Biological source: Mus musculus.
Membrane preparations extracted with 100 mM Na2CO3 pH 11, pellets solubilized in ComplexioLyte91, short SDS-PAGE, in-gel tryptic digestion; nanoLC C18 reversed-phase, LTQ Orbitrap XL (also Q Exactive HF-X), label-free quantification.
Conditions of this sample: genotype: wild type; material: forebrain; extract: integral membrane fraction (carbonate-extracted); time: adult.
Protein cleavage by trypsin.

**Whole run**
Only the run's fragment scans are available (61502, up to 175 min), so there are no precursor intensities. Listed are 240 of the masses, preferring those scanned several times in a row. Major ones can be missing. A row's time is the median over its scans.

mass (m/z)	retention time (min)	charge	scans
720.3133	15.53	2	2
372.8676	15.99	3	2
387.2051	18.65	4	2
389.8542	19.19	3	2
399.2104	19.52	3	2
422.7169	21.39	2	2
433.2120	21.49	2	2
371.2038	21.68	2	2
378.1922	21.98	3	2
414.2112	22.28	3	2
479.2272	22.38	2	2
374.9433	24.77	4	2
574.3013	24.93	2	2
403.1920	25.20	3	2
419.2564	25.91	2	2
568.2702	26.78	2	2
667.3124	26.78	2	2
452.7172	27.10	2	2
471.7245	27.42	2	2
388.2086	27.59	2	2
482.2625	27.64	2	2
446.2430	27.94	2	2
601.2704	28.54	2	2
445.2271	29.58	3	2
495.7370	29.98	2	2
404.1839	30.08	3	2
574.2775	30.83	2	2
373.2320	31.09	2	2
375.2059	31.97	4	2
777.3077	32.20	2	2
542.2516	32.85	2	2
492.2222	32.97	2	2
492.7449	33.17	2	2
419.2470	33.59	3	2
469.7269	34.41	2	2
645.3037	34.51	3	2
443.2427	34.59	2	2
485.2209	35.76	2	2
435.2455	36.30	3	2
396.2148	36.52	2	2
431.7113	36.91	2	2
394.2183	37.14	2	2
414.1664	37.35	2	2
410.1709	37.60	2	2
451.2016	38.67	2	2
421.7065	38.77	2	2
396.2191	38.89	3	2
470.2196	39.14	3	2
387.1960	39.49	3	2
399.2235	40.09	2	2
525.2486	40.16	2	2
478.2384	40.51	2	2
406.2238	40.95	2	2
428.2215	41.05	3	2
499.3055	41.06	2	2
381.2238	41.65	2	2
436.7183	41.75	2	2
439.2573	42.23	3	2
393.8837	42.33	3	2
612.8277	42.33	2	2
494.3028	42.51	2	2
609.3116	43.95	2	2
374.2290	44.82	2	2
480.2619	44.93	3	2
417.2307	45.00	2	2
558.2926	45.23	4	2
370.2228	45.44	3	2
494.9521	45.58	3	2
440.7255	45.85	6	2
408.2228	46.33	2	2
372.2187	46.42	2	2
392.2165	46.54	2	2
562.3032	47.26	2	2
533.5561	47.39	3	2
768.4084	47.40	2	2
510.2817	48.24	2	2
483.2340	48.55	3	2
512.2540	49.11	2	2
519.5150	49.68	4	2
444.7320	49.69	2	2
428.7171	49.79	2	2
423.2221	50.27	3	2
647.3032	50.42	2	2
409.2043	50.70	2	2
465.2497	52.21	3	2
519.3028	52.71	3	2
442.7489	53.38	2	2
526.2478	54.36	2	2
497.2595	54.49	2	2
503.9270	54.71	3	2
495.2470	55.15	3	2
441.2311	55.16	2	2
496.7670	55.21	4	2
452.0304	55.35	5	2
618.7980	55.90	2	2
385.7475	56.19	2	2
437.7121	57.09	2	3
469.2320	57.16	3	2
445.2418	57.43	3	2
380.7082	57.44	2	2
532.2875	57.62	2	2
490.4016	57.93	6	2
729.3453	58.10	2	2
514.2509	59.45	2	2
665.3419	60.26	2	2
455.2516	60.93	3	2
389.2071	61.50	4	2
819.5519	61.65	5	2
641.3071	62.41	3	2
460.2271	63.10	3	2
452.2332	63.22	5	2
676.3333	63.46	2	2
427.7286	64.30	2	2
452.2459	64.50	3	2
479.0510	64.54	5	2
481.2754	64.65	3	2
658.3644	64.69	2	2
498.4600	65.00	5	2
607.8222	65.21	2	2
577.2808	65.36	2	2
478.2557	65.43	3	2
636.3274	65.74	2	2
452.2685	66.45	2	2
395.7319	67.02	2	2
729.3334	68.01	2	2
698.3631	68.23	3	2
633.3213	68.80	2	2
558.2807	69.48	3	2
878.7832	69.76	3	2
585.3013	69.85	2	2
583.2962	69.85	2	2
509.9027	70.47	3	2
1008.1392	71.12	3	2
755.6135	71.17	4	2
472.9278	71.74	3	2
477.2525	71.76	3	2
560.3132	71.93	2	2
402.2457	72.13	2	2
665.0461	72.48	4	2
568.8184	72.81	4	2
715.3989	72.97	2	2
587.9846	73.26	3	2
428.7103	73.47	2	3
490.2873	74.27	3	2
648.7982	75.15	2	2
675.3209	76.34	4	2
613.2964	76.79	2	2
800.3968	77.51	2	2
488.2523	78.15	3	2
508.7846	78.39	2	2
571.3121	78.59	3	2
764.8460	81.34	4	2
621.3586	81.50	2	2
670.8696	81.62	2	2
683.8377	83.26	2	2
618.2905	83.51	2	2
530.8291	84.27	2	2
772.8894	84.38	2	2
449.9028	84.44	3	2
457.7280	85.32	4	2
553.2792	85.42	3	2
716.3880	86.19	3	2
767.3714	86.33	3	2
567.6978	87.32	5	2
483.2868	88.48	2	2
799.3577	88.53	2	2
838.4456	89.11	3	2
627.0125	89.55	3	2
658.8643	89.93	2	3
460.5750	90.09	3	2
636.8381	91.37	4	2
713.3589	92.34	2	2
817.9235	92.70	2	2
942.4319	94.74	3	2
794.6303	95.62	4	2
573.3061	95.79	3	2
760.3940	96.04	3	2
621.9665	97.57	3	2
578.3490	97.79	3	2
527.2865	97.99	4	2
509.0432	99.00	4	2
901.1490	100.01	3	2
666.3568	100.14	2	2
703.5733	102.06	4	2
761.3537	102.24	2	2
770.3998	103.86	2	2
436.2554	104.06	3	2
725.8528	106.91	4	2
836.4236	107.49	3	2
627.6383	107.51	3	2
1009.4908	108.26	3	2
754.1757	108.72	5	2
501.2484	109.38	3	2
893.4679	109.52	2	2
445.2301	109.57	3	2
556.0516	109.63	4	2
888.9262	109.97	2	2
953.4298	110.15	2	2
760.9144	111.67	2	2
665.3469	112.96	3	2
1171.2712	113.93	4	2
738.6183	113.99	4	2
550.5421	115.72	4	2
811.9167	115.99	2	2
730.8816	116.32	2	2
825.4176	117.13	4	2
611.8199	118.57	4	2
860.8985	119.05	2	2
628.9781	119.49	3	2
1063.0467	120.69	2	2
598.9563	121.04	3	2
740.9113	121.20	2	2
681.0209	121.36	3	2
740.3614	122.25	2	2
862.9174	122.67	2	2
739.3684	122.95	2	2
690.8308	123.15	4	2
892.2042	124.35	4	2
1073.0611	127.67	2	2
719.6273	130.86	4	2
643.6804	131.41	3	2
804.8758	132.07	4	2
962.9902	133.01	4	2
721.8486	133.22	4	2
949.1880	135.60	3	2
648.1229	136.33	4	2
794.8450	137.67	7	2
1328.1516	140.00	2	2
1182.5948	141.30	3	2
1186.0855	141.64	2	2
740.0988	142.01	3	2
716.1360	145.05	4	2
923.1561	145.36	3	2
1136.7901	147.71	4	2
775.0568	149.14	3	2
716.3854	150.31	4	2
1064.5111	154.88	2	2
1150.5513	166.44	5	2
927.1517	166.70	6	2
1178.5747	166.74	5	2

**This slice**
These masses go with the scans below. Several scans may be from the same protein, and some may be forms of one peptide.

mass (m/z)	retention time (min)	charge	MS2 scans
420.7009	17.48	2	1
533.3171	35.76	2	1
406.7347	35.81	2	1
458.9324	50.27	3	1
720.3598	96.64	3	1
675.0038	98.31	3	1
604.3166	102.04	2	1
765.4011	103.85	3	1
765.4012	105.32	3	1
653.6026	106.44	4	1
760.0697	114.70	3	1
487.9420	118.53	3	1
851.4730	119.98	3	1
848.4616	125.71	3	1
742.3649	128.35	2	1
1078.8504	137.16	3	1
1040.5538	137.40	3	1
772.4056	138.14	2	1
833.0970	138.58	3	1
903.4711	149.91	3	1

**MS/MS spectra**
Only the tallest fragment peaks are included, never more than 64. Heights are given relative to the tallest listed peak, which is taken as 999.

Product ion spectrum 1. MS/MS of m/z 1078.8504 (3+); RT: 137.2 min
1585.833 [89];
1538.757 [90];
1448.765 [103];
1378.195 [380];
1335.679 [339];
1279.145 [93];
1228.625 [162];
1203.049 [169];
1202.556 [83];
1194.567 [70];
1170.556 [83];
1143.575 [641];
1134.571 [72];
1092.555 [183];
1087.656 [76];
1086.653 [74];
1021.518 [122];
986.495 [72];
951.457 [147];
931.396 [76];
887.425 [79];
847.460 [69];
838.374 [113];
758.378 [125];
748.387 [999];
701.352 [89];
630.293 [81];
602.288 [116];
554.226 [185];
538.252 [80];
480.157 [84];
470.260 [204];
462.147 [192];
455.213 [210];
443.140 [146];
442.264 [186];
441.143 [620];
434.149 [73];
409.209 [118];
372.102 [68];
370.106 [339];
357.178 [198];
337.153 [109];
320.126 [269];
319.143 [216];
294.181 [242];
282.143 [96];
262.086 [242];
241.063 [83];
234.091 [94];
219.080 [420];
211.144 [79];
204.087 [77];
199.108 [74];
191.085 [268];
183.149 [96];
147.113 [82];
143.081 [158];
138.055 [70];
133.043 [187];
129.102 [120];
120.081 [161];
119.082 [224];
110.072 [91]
Top hit: SMTC[Carbamidomethyl]PTTGIPEEMLTHIGSVASSVPLEDFK
Est. probability: 0.99
Interpreted peaks:
  748.387 y6
  1143.575 y21++
  219.080 b2
  1378.195 y26++
  1335.679 y13
  320.126 b3
  191.085 a2
  294.181 y2
  262.086 internal TC[Carbamidomethyl]
  455.213 internal PLED
  470.260 internal PTTGI
  357.178 internal PTTG
  462.147 b4-H2O
  133.043 imm. C(cam)
  1092.555 y10
  1228.625 y23++
  120.081 imm. F
  1021.518 y9
  129.102 y1-H2O
  409.209 y3
  1448.765 y14
  183.149 internal IP-CO
  234.091 internal TC[Carbamidomethyl]-CO
  1279.145 y24++
  110.072 imm. H
  1585.833 y15
  480.157 b4
  147.113 y1
  538.252 y4
  211.144 internal IP
  931.396 b9-H2O
  199.108 internal PT
  1134.571 y21-H2O++
  847.460 y7

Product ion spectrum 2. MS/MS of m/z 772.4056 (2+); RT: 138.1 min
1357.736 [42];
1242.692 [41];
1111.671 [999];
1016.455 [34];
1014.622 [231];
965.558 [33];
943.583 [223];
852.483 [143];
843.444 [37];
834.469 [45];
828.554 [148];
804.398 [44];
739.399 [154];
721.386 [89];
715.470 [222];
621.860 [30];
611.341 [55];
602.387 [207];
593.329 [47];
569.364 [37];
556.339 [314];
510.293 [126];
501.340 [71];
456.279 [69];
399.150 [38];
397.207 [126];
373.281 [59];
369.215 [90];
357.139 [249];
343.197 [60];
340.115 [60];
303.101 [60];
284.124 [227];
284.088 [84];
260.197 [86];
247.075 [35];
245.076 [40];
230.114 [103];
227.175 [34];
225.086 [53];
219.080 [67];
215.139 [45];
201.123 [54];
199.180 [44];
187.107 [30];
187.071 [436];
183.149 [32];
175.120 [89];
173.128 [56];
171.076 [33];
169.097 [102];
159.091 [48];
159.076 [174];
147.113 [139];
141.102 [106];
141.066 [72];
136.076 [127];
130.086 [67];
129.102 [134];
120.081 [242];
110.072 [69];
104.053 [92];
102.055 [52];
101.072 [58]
Top hit: GEDMPADILTQILK
Est. probability: 0.99
Interpreted peaks:
  1111.671 y10
  187.071 b2
  556.339 y10++
  1014.622 y9
  284.124 internal PAD
  943.583 y8
  715.470 y6
  602.387 y5
  159.076 a2
  828.554 y7
  147.113 y1
  129.102 y1-H2O
  397.207 internal PADI
  510.293 internal PADIL
  141.102 internal PA-CO
  230.114 internal TQ
  169.097 internal PA
  104.053 imm. M
  260.197 y2
  284.088 b3-H2O
  501.340 y4
  456.279 internal ILTQ
  219.080 internal DM-CO
  130.086 y1-NH3
  343.197 internal LTQ
  373.281 y3
  101.072 imm. Q
  611.341 internal PADILT
  102.055 imm. E
  215.139 internal LT
  199.180 internal IL-CO
  1357.736 y12
  245.076 internal ED
  247.075 internal DM
  227.175 internal IL
  621.860 y11++

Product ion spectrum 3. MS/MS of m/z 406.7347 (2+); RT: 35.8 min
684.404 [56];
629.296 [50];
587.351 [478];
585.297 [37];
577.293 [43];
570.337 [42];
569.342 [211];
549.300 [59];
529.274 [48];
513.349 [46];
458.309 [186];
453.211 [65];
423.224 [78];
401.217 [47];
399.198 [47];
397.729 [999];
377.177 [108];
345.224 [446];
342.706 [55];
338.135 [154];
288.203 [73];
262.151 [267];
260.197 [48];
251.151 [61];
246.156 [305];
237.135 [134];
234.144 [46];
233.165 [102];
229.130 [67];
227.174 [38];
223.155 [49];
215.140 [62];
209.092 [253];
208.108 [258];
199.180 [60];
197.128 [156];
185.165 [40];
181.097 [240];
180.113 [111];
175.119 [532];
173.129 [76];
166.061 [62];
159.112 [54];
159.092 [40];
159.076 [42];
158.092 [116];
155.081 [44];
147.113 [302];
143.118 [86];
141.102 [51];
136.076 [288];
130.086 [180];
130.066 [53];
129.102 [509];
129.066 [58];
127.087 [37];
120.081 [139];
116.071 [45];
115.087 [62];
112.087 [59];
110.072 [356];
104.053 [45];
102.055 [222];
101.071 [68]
Top hit: QPEIVAR
Est. probability: 0.99
Interpreted peaks:
  397.729 parent-H2O++
  175.119 y1
  587.351 y5
  345.224 y3
  246.156 y2
  208.108 b2-H2O
  209.092 b2-NH3
  102.055 imm. E
  569.342 y5-H2O
  458.309 y4
  338.135 b3-NH3
  158.092 y1-NH3
  101.071 a1
  229.130 y2-NH3
  549.300 b5-H2O
  112.087 imm. R-NH3
  684.404 y6
  342.706 y6++

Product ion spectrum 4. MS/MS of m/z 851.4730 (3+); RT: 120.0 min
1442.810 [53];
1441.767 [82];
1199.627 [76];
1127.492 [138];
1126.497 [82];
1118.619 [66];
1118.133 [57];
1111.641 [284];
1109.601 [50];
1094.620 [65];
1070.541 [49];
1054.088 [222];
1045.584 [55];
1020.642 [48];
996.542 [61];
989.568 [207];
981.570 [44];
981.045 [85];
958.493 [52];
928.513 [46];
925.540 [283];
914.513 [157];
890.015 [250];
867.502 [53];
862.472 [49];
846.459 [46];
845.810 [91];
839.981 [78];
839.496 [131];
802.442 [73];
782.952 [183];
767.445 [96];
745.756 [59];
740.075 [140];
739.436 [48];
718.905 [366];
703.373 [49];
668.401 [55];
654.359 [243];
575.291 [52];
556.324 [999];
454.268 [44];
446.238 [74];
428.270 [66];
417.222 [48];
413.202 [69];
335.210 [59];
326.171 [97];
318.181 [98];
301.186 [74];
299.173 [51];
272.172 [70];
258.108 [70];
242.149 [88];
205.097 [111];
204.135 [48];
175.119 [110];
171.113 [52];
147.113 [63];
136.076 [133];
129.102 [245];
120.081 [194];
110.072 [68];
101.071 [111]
Top hit: FGLQEQATLKPLDPVLC[Carbamidomethyl]TLRPR
Est. probability: 0.99
Interpreted peaks:
  556.324 y9++
  718.905 y12++
  1111.641 y9
  925.540 y16++
  890.015 y15++
  1054.088 y18++
  989.568 y17++
  120.081 imm. F
  782.952 y13++
  839.496 y14++
  101.071 imm. Q
  205.097 b2
  175.119 y1
  318.181 b3
  326.171 internal PLD
  242.149 internal LQ
  981.045 y17-NH3++
  1441.767 b13
  446.238 b4
  802.442 y6
  272.172 y2
  258.108 internal QE
  428.270 y3
  1094.620 y9-NH3
  1045.584 y18-NH3++
  171.113 internal GL
  299.173 internal GLQ
  1109.601 y19-NH3++
  454.268 internal KPLD

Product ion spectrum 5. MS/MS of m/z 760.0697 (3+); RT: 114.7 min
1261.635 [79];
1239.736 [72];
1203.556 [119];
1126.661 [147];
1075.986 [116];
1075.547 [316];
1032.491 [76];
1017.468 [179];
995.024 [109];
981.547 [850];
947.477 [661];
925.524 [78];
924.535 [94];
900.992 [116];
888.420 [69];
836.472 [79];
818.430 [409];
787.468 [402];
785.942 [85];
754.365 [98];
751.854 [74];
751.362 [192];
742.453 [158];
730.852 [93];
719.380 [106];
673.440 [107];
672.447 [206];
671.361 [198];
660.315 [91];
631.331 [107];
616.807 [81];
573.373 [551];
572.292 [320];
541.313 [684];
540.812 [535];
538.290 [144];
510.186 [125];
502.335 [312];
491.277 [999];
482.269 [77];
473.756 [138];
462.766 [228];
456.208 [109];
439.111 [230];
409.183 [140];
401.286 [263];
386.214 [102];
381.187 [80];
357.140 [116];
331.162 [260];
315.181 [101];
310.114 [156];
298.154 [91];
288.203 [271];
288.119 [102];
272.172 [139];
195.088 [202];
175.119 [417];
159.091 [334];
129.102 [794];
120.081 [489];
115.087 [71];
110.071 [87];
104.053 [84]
Top hit: AAFGMETSMLLGAQKPLSQAVK
Est. probability: 0.90
Interpreted peaks:
  129.102 y1-H2O
  120.081 imm. F
  1126.661 y11
  900.992 y17++
  995.024 y19++
  785.942 y15++
  104.053 imm. M
  836.472 y16++
  1239.736 y12
  115.087 a2

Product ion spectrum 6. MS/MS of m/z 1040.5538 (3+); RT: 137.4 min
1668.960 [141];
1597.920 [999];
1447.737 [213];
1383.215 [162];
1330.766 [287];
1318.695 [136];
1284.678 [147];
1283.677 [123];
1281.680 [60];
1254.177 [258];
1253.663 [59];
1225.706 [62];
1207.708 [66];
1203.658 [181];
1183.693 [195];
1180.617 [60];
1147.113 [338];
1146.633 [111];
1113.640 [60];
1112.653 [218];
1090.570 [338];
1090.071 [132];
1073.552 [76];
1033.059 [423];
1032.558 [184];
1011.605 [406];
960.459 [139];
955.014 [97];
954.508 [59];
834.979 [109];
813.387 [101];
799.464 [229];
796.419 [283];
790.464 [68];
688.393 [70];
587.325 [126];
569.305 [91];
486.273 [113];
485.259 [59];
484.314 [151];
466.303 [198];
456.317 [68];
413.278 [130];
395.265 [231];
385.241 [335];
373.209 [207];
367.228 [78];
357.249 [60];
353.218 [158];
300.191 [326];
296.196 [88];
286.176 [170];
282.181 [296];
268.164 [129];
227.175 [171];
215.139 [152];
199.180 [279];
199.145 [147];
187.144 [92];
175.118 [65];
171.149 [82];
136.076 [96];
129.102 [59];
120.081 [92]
Top hit: LLEEETLIDGVRVPGNTPLLFSTYVMGR
Est. probability: 0.90
Interpreted peaks:
  1033.059 y19++ M+1
  1090.570 y20++ M+1
  199.180 a2
  1032.558 y19++
  227.175 b2
  1284.678 y11 M+1
  960.459 y8
  1090.071 y20++
  1283.677 y11
  813.387 y7
  955.014 y17++ M+1
  136.076 imm. Y
  120.081 imm. F
  1073.552 y9
  175.118 y1
  1253.663 y23++
  954.508 y17++
  485.259 b4

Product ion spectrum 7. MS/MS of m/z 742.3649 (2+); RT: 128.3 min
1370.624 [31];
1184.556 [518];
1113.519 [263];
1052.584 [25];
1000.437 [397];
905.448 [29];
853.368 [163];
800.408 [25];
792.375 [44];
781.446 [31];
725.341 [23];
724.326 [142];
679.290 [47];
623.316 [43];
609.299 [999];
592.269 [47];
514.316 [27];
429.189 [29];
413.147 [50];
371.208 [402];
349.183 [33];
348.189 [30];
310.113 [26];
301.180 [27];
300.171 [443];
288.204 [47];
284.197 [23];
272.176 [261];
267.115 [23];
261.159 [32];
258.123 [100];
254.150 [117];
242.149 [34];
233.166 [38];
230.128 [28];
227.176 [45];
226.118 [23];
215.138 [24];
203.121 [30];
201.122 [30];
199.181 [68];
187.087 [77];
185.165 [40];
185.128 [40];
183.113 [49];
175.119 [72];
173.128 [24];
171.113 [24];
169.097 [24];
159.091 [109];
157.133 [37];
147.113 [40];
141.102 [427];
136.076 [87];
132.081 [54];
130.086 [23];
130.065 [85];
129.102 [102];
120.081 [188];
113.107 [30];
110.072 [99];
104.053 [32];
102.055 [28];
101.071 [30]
Top hit: IWALFEDPYSSR
Est. probability: 0.99
Interpreted peaks:
  609.299 y5
  1184.556 y10
  300.171 b2
  371.208 b3
  1000.437 y8
  1113.519 y9
  272.176 a2
  120.081 imm. F
  853.368 y7
  724.326 y6
  159.091 imm. W
  258.123 internal WA
  136.076 imm. Y
  175.119 y1
  592.269 y5-NH3
  185.128 internal AL
  233.166 internal LF-CO
  157.133 internal AL-CO
  349.183 y3
  261.159 internal LF
  230.128 internal WA-CO
  102.055 imm. E

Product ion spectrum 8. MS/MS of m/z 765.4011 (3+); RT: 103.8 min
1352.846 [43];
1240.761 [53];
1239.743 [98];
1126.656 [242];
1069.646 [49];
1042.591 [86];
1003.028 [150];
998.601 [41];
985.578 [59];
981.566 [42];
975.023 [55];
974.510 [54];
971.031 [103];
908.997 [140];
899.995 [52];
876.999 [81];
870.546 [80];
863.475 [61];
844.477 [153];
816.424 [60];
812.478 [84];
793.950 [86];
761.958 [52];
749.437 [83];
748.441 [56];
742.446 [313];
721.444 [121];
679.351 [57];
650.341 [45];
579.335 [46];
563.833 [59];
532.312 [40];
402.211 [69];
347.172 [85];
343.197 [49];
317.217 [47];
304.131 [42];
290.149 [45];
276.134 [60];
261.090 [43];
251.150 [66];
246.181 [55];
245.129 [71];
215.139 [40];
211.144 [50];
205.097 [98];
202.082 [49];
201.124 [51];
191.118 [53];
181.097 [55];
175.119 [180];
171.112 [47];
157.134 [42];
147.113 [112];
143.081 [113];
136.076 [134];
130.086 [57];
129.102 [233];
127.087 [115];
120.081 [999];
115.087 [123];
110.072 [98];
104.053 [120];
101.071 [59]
Compared with scan 5, this peptide measures about 15.99 Da heavier. Shared peaks include scan 5's y11 and y12. Moved by the same mass, divided by the ion's charge: scan 5's y15++ to 793.950, y16++ to 844.477, y17++ to 908.997, y19++ to 1003.028.
Top hit: AAFGMETSM[Oxidation]LLGAQKPLSQAVK
Est. probability: 0.99
Interpreted peaks:
  120.081 imm. F
  742.446 y7
  1126.656 y11
  129.102 y1-H2O
  844.477 y16++
  1003.028 y19++
  908.997 y17++
  115.087 a2
  104.053 imm. M
  143.081 b2
  147.113 y1
  971.031 y19-CH4SO++
  1239.743 y12
  205.097 internal FG
  793.950 y15++
  347.172 b4
  812.478 y16-CH4SO++
  876.999 y17-CH4SO++
  870.546 y8
  276.134 internal AFG
  101.071 imm. Q
  563.833 y11++
  130.086 y1-NH3
  246.181 y2
  974.510 y18++
  899.995 y17-H2O++
  201.124 internal LS
  211.144 internal PL
  1069.646 y10
  171.112 internal LG
  317.217 y3
  290.149 b3
  261.090 internal ME
  981.566 y9-NH3
  998.601 y9
  532.312 y5

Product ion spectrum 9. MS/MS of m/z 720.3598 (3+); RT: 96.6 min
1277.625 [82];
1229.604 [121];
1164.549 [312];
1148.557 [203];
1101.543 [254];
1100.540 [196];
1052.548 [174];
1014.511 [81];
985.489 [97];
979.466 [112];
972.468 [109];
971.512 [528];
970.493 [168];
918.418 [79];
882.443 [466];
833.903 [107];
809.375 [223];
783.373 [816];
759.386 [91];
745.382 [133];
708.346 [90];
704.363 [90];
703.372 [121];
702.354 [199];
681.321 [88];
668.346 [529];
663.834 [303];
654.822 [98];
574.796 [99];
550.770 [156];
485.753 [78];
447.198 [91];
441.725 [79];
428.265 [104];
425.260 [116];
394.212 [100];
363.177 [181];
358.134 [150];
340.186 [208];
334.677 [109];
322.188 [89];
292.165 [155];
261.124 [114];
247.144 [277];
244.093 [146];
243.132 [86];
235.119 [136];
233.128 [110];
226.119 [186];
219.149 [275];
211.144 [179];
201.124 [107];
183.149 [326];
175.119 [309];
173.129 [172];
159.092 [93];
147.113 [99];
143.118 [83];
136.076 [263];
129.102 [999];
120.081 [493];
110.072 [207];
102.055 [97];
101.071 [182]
Top hit: VFFVHEGYQGLVDGGEHIR
Est. probability: 0.99
Interpreted peaks:
  783.373 y7
  668.346 y6
  120.081 imm. F
  882.443 y8
  1164.549 b10
  175.119 y1
  247.144 b2
  219.149 a2
  136.076 imm. Y
  110.072 imm. H
  101.071 imm. Q
  1052.548 y10
  244.093 internal GGE
  425.260 y3
  979.466 b8
  334.677 y6++
  833.903 y15++
  394.212 b3
  102.055 imm. E
  759.386 b6
  1277.625 b11
  441.725 y8++

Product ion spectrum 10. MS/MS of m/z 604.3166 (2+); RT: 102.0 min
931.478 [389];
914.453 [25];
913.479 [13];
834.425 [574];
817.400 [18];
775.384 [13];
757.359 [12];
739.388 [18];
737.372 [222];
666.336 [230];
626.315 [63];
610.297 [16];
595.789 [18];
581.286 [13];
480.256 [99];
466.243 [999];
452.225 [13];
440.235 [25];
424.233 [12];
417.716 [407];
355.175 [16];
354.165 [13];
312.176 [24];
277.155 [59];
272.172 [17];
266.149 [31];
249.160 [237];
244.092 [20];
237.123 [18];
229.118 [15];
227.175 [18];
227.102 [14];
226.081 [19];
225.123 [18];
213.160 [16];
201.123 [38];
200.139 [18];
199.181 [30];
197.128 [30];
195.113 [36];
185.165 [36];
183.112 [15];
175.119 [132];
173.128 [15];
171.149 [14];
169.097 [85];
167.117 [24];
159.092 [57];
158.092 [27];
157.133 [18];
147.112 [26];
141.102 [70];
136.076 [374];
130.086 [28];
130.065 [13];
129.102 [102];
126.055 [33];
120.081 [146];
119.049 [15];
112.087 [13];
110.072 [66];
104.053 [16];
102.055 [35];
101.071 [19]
Top hit: LYPPAWGTFR
Est. probability: 0.99
Interpreted peaks:
  466.243 y8++
  834.425 y7
  417.716 y7++
  931.478 y8
  136.076 imm. Y
  249.160 a2
  666.336 y5
  737.372 y6
  120.081 imm. F
  175.119 y1
  480.256 y4
  169.097 internal PA
  141.102 internal PA-CO
  277.155 b2
  159.092 imm. W
  195.113 internal PP
  266.149 internal PPA
  158.092 y1-NH3
  914.453 y8-NH3
  167.117 internal PP-CO
  817.400 y7-NH3
  610.297 internal PPAWGT
  355.175 internal PAW
  112.087 imm. R-NH3

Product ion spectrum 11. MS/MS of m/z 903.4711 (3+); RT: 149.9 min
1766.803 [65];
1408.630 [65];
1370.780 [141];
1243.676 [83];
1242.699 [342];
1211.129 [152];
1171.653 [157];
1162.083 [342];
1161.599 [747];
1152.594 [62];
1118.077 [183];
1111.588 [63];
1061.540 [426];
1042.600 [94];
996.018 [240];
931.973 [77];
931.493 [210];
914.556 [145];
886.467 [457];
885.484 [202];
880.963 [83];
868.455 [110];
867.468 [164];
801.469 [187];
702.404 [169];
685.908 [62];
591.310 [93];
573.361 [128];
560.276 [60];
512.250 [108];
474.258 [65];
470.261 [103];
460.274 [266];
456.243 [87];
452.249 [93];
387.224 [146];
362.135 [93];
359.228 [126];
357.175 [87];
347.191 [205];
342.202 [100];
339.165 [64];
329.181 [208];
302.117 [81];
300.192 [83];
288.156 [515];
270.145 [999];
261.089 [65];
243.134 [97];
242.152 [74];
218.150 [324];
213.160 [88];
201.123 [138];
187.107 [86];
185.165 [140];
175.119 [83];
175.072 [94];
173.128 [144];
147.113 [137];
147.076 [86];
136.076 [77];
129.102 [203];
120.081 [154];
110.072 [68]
Top hit: SSLVSLMETFNEKAEQLVEILEAK
Est. probability: 0.99
Interpreted peaks:
  270.145 b3-H2O
  1161.599 y20++
  288.156 b3
  1061.540 y18++
  1242.699 y11
  218.150 y2
  460.274 y4
  996.018 y17++
  931.493 y16++
  329.181 y3-H2O
  347.191 y3
  129.102 y1-H2O
  801.469 y7
  1118.077 y19++
  702.404 y6
  1171.653 y10
  120.081 imm. F
  1211.129 y21++
  387.224 b4
  914.556 y8
  1370.780 y12
  185.165 internal LV-CO
  201.123 y2-NH3
  147.113 y1
  573.361 y5
  359.228 a4
  470.261 internal EQLV
  342.202 internal LVE
  243.134 internal EI
  1042.600 y9
  175.072 b2
  362.135 internal MET
  213.160 internal LV
  456.243 b5-H2O
  187.107 internal VS
  147.076 a2
  300.192 internal SLV
  880.963 y15++
  242.152 internal QL
  474.258 b5
  261.089 internal ME
  685.908 y12++
  1152.594 y20-H2O++

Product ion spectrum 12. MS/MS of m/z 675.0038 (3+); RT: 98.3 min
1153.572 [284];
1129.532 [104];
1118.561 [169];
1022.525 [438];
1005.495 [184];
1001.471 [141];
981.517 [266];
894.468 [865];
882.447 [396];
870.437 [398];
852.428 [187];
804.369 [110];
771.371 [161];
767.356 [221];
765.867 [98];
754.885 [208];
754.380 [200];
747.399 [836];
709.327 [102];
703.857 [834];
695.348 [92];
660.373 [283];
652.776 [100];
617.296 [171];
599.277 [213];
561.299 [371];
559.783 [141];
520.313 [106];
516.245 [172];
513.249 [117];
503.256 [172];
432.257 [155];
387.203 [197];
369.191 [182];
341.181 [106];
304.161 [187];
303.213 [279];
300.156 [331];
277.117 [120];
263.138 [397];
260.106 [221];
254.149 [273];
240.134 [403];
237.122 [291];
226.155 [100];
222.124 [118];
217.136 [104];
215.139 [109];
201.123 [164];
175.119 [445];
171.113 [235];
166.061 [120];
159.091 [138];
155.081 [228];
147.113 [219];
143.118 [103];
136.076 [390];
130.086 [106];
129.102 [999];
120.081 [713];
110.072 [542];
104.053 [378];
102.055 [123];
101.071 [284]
Top hit: [Gln->pyro-Glu]-QKFETPGVMQFSVEEKR
Est. probability: 0.99
Interpreted peaks:
  894.468 y7
  747.399 y6
  703.857 y12++
  120.081 imm. F
  175.119 y1
  1022.525 y8
  240.134 b2
  870.437 b8
  104.053 imm. M
  561.299 y4
  101.071 imm. Q
  1153.572 y9
  660.373 y5
  303.213 y2
  254.149 internal PGV
  155.081 internal PG
  260.106 internal MQ
  599.277 b5-H2O
  754.885 y13++ M+1
  754.380 y13++
  387.203 b3
  852.428 b8-H2O
  1005.495 y8-NH3
  369.191 b3-H2O
  516.245 b4
  503.256 y8-NH3++
  617.296 b5
  771.371 b7
  432.257 y3
  1001.471 b9
  102.055 imm. E
  277.117 internal FE
  222.124 b2-H2O
  513.249 internal PGVMQ
  1129.532 b10
  695.348 y12-NH3++

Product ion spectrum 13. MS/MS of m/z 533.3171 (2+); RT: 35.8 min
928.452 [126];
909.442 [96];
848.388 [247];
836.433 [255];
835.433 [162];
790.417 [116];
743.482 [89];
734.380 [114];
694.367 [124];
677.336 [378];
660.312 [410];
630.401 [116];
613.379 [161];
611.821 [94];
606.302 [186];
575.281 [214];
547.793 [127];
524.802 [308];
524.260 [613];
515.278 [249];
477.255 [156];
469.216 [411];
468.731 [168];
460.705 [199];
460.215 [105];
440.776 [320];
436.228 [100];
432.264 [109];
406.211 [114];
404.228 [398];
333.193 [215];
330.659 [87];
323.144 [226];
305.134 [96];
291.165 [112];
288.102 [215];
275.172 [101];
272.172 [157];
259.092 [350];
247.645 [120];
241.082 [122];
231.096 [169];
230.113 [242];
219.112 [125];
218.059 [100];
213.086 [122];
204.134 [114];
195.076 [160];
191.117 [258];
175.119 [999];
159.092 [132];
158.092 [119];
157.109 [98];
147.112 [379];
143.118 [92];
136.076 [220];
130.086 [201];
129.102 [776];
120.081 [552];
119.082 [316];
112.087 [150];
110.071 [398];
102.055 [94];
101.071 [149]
Top hit: NAHLVSLRR
Est. probability: 0.98
Interpreted peaks:
  175.119 y1
  110.071 imm. H
  440.776 y7++
  524.802 parent-NH3++
  323.144 b3
  613.379 y5-NH3
  112.087 imm. R-NH3
  158.092 a2
  630.401 y5
  432.264 y7-NH3++
  436.228 b4
  157.109 y1-H2O
  305.134 b3-H2O
  743.482 y6

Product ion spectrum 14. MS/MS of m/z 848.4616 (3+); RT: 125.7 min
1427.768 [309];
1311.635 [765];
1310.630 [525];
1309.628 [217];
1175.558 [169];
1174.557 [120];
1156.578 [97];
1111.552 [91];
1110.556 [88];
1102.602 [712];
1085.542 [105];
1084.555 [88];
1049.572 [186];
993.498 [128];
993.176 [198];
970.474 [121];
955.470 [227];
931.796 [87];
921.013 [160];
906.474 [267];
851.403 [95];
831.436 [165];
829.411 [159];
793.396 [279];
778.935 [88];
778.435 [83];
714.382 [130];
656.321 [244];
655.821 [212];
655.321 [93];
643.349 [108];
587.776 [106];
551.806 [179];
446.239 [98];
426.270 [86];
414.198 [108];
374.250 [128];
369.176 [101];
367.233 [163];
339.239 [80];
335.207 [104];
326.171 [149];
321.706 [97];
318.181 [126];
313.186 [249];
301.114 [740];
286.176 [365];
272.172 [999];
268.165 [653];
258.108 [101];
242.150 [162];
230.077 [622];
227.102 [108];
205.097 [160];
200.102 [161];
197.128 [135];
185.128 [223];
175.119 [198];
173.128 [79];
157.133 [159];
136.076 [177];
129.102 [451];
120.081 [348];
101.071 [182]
Against scan 4, this peptide measures about 9.03 Da lighter. The peaks in common include scan 4's b2, b3, b4, y1 and y2. Moved by the same mass, divided by the ion's charge: that scan's y6 to 793.396, y9 to 1102.602, y9++ to 551.806, y12++ to 714.382, y13++ to 778.435.
Top hit: FGLQEQATLKPLDPVLC[Trioxidation]TLRPR
Est. probability: 0.85
Not ruled out: another sequence or form (0.15)
Interpreted peaks:
  272.172 y2
  1102.602 y9
  268.165 internal ATL-H2O
  286.176 internal ATL
  120.081 imm. F
  1427.768 y12
  793.396 y6
  906.474 y7
  175.119 y1
  1049.572 y18++
  101.071 imm. Q
  551.806 y9++
  921.013 y16++
  205.097 b2
  326.171 internal PLD
  714.382 y12++
  993.498 b18-NH3++
  318.181 b3
  446.239 b4
  321.706 y5++
  778.935 y13++ M+1
  778.435 y13++
  339.239 internal LKP

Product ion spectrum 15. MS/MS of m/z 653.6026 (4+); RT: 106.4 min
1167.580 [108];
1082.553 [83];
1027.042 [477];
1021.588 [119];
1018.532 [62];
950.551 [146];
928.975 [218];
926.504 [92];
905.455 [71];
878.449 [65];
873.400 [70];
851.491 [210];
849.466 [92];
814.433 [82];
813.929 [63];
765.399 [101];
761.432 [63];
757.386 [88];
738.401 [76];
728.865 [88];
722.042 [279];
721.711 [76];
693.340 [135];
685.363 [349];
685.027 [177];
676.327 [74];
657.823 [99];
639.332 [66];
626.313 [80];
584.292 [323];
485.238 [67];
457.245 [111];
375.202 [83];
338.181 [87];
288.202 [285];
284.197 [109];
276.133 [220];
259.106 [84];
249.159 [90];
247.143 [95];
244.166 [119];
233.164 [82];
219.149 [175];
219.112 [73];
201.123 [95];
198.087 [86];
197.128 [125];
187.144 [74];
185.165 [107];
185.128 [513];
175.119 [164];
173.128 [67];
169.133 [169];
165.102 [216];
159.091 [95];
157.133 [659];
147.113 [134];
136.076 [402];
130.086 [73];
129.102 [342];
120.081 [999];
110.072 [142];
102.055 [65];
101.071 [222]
Top hit: ALVFQPVTELKDQTDFEHRIPK
Est. probability: 0.99
Interpreted peaks:
  120.081 imm. F
  157.133 a2
  185.128 b2
  1027.042 y17++
  685.363 y17+++ M+1
  129.102 y1-H2O
  101.071 imm. Q
  276.133 internal FQ
  928.975 y15++
  685.027 y17+++
  219.149 internal VF-CO
  169.133 internal PV-CO
  110.072 imm. H
  693.340 y11++
  147.113 y1
  197.128 internal PV
  244.166 y2
  284.197 b3
  247.143 internal VF
  201.123 internal VT
  926.504 y7
  757.386 y12++
  1082.553 y18-NH3++
  375.202 internal VFQ
  814.433 y13++ M+1
  130.086 y1-NH3
  173.128 internal VT-CO
  102.055 imm. E
  878.449 y14++
  761.432 y6-H2O
  813.929 y13++
  1018.532 y17-NH3++

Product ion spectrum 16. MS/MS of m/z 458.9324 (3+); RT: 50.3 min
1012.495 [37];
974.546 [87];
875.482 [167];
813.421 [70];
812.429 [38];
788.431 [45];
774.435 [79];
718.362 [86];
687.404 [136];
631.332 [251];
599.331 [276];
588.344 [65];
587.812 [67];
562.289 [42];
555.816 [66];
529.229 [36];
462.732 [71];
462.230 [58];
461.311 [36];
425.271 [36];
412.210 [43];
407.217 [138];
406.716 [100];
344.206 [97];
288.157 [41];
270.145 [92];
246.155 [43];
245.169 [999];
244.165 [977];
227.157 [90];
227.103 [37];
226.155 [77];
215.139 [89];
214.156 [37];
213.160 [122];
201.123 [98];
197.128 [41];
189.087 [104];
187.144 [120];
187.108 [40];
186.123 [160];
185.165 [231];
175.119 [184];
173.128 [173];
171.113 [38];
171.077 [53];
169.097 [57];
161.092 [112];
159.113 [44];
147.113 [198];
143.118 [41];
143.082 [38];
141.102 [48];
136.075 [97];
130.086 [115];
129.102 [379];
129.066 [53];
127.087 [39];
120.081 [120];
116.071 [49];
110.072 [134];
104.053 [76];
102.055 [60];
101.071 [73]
Top hit: TSVIVTSPESVKK
Est. probability: 0.99
Interpreted peaks:
  129.102 y1-H2O
  147.113 y1
  875.482 y8
  687.404 y6
  130.086 y1-NH3
  161.092 a2
  189.087 b2
  344.206 y6++
  270.145 b3-H2O
  974.546 y9
  774.435 y7
  102.055 imm. E
  171.077 b2-H2O
  288.157 b3
  461.311 y4

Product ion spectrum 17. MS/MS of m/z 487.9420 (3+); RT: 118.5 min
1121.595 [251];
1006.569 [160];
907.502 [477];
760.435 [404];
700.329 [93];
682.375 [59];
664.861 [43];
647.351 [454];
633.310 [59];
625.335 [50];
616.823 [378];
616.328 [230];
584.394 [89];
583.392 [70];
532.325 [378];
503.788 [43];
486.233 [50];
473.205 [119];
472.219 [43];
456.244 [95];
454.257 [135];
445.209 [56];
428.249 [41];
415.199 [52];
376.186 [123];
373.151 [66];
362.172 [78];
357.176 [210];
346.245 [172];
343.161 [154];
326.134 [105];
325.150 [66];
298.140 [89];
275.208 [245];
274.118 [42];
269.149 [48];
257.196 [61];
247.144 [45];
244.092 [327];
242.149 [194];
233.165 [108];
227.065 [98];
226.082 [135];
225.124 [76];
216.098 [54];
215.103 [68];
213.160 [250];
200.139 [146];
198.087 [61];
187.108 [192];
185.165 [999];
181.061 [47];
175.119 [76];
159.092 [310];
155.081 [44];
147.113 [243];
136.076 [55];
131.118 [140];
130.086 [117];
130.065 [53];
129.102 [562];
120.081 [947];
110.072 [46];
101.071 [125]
Top hit: VLQDVFLDWAKK
Est. probability: 0.99
Interpreted peaks:
  185.165 a2
  120.081 imm. F
  129.102 y1-H2O
  907.502 y7
  647.351 y5
  760.435 y6
  616.823 y10-NH3++
  532.325 y4
  244.092 internal QD
  159.092 imm. W
  1121.595 y9
  213.160 b2
  275.208 y2
  147.113 y1
  616.328 y10-H2O++
  357.176 internal LQD
  242.149 internal LQ
  187.108 internal DV-CO
  346.245 y3
  1006.569 y8
  343.161 internal QDV
  200.139 internal AK
  454.257 y7++
  101.071 imm. Q
  376.186 internal FLD
  130.086 y1-NH3
  456.244 b4
  362.172 internal DVF
  215.103 internal DV
  373.151 internal DWA
  257.196 y2-H2O
  216.098 internal QD-CO
  415.199 internal LDW
  625.335 y10++
  486.233 internal LDWA
  247.144 internal VF
  503.788 y8++
  428.249 a4

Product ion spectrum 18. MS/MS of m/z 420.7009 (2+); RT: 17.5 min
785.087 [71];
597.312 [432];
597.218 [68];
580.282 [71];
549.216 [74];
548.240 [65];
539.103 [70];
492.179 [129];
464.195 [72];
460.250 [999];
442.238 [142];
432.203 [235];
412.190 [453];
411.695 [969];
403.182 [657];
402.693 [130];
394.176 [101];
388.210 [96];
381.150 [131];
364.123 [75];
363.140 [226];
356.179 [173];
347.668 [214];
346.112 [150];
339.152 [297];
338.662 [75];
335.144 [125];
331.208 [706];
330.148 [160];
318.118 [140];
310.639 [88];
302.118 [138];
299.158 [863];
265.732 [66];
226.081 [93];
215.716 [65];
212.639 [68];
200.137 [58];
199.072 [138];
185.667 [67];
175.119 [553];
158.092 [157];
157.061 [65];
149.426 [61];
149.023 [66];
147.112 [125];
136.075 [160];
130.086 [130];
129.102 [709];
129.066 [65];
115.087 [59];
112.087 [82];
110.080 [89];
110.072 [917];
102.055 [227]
Top hit: unknown

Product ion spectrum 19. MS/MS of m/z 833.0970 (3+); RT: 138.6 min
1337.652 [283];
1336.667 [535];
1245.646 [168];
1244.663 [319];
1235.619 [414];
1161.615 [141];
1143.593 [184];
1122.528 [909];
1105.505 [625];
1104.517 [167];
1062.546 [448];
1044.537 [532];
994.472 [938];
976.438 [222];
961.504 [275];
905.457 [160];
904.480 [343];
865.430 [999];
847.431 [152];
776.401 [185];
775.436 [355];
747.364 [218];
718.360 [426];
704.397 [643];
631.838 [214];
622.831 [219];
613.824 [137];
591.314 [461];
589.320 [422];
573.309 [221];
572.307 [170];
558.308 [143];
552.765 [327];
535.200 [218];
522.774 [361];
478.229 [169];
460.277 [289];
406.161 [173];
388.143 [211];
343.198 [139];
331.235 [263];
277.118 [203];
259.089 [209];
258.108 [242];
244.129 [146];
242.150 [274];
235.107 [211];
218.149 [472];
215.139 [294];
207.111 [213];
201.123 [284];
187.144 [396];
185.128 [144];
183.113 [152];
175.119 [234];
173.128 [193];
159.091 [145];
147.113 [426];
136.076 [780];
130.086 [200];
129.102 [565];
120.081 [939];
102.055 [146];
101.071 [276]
Top hit: YADKLIAEGTVTLQEFEEEIAK
Est. probability: 0.99
Interpreted peaks:
  865.430 y7
  120.081 imm. F
  994.472 y8
  1122.528 y9
  136.076 imm. Y
  704.397 b6
  1105.505 y9-NH3
  129.102 y1-H2O
  1336.667 y11
  1044.537 b10-H2O
  218.149 y2
  591.314 b5
  1062.546 b10
  147.113 y1
  718.360 y6
  589.320 y5
  1235.619 y10
  187.144 internal TL-CO
  522.774 b10-H2O++
  775.436 b7
  904.480 b8
  552.765 y9-H2O++
  1244.663 b12-H2O
  215.139 internal TL
  460.277 y4
  201.123 y2-NH3
  101.071 imm. Q
  961.504 b9
  242.150 internal LQ
  331.235 y3
  258.108 internal QE
  573.309 b5-H2O
  622.831 b12-H2O++
  535.200 internal EFEE
  631.838 b12++
  207.111 a2
  235.107 b2
  277.118 internal EF
  130.086 y1-NH3
  1143.593 b11-H2O
  406.161 internal EFE
  572.307 b11-H2O++
  478.229 b4
  1245.646 b12-NH3
  1104.517 y9-H2O
  102.055 imm. E
  244.129 internal DK
  185.128 internal IA
  1161.615 b11
  343.198 internal TLQ

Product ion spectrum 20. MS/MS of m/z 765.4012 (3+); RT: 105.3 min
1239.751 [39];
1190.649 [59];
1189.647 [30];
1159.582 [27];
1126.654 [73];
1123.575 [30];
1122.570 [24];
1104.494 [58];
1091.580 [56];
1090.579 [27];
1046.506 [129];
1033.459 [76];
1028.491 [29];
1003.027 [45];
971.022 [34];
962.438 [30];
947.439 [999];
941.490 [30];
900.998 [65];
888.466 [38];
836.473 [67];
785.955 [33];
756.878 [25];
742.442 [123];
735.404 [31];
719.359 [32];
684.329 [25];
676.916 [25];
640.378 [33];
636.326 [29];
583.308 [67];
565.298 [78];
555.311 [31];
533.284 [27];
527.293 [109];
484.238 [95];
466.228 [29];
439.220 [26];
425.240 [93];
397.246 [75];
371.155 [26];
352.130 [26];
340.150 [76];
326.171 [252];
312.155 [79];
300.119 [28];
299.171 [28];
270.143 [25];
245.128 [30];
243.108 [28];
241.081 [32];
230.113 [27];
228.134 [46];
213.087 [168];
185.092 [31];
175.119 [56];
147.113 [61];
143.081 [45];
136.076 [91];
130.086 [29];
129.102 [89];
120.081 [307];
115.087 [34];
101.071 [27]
The same precursor as scan 8. A modification may sit on another residue here, which would move the fragments between the two sites. Recurring here: scan 8's b2, y1, y7, y11, y12 and y19++.
Top hit: AAFGM[Oxidation]ETSMLLGAQKPLSQAVK
Est. probability: 0.90
Interpreted peaks:
  120.081 imm. F
  742.442 y7
  129.102 y1-H2O
  1126.654 y11
  836.473 y16++
  900.998 y17++
  147.113 y1
  1003.027 y19++
  143.081 b2
  1239.751 y12
  971.022 y19-CH4SO++
  115.087 a2
  785.955 y15++
  130.086 y1-NH3
  299.171 internal QAV
  101.071 imm. Q
  352.130 internal FGM[Oxidation]
  676.916 y13++

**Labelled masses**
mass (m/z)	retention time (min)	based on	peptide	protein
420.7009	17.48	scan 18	not assigned	-
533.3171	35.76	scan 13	NAHLVSLRR	Ogdhl
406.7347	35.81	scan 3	QPEIVAR	Cyp46a1
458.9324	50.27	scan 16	TSVIVTSPESVKK	Cyp46a1
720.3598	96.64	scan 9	VFFVHEGYQGLVDGGEHIR	Pfkm
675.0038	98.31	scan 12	[Gln->pyro-Glu]-QKFETPGVMQFSVEEKR	Ogdhl
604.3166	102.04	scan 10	LYPPAWGTFR	Cyp46a1
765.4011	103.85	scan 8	AAFGMETSM[Oxidation]LLGAQKPLSQAVK	Cyp46a1
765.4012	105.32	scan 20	AAFGM[Oxidation]ETSMLLGAQKPLSQAVK	Cyp46a1
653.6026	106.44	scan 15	ALVFQPVTELKDQTDFEHRIPK	Pfkm
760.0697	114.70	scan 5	AAFGMETSMLLGAQKPLSQAVK	Cyp46a1
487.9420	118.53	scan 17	VLQDVFLDWAKK	Cyp46a1
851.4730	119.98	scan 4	FGLQEQATLKPLDPVLC[Carbamidomethyl]TLRPR	Cyp46a1
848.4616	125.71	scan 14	FGLQEQATLKPLDPVLC[Trioxidation]TLRPR	Cyp46a1
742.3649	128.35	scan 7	IWALFEDPYSSR	Kcnc1
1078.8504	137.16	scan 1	SMTC[Carbamidomethyl]PTTGIPEEMLTHIGSVASSVPLEDFK	Ogdhl
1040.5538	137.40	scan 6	LLEEETLIDGVRVPGNTPLLFSTYVMGR	Cyp46a1
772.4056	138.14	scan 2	GEDMPADILTQILK	Cyp46a1
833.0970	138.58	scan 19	YADKLIAEGTVTLQEFEEEIAK	Ogdhl
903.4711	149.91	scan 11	SSLVSLMETFNEKAEQLVEILEAK	Cyp46a1

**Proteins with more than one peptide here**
- Scans 1, 12, 13 and 19: 4 peptides of 2-oxoglutarate dehydrogenase-like, mitochondrial (Ogdhl, B2RXT3). These scans cover residues 223-239, 527-548, 588-617 and 986-994 of its 1010 residues.
- Scans 2, 3, 4, 5, 6, 8, 10, 11, 14, 16, 17 and 20: 9 peptides of Cholesterol 24-hydroxylase (Cyp46a1, Q9WVK8). These scans cover residues 59-70, 83-95, 148-171, 195-216, 268-281, 321-327, 363-400 and 468-489 of its 500 residues.
- Scans 9 and 15: 2 peptides of ATP-dependent 6-phosphofructokinase, muscle type (Pfkm, P47857). These scans cover residues 48-66 and 717-738 of its 780 residues.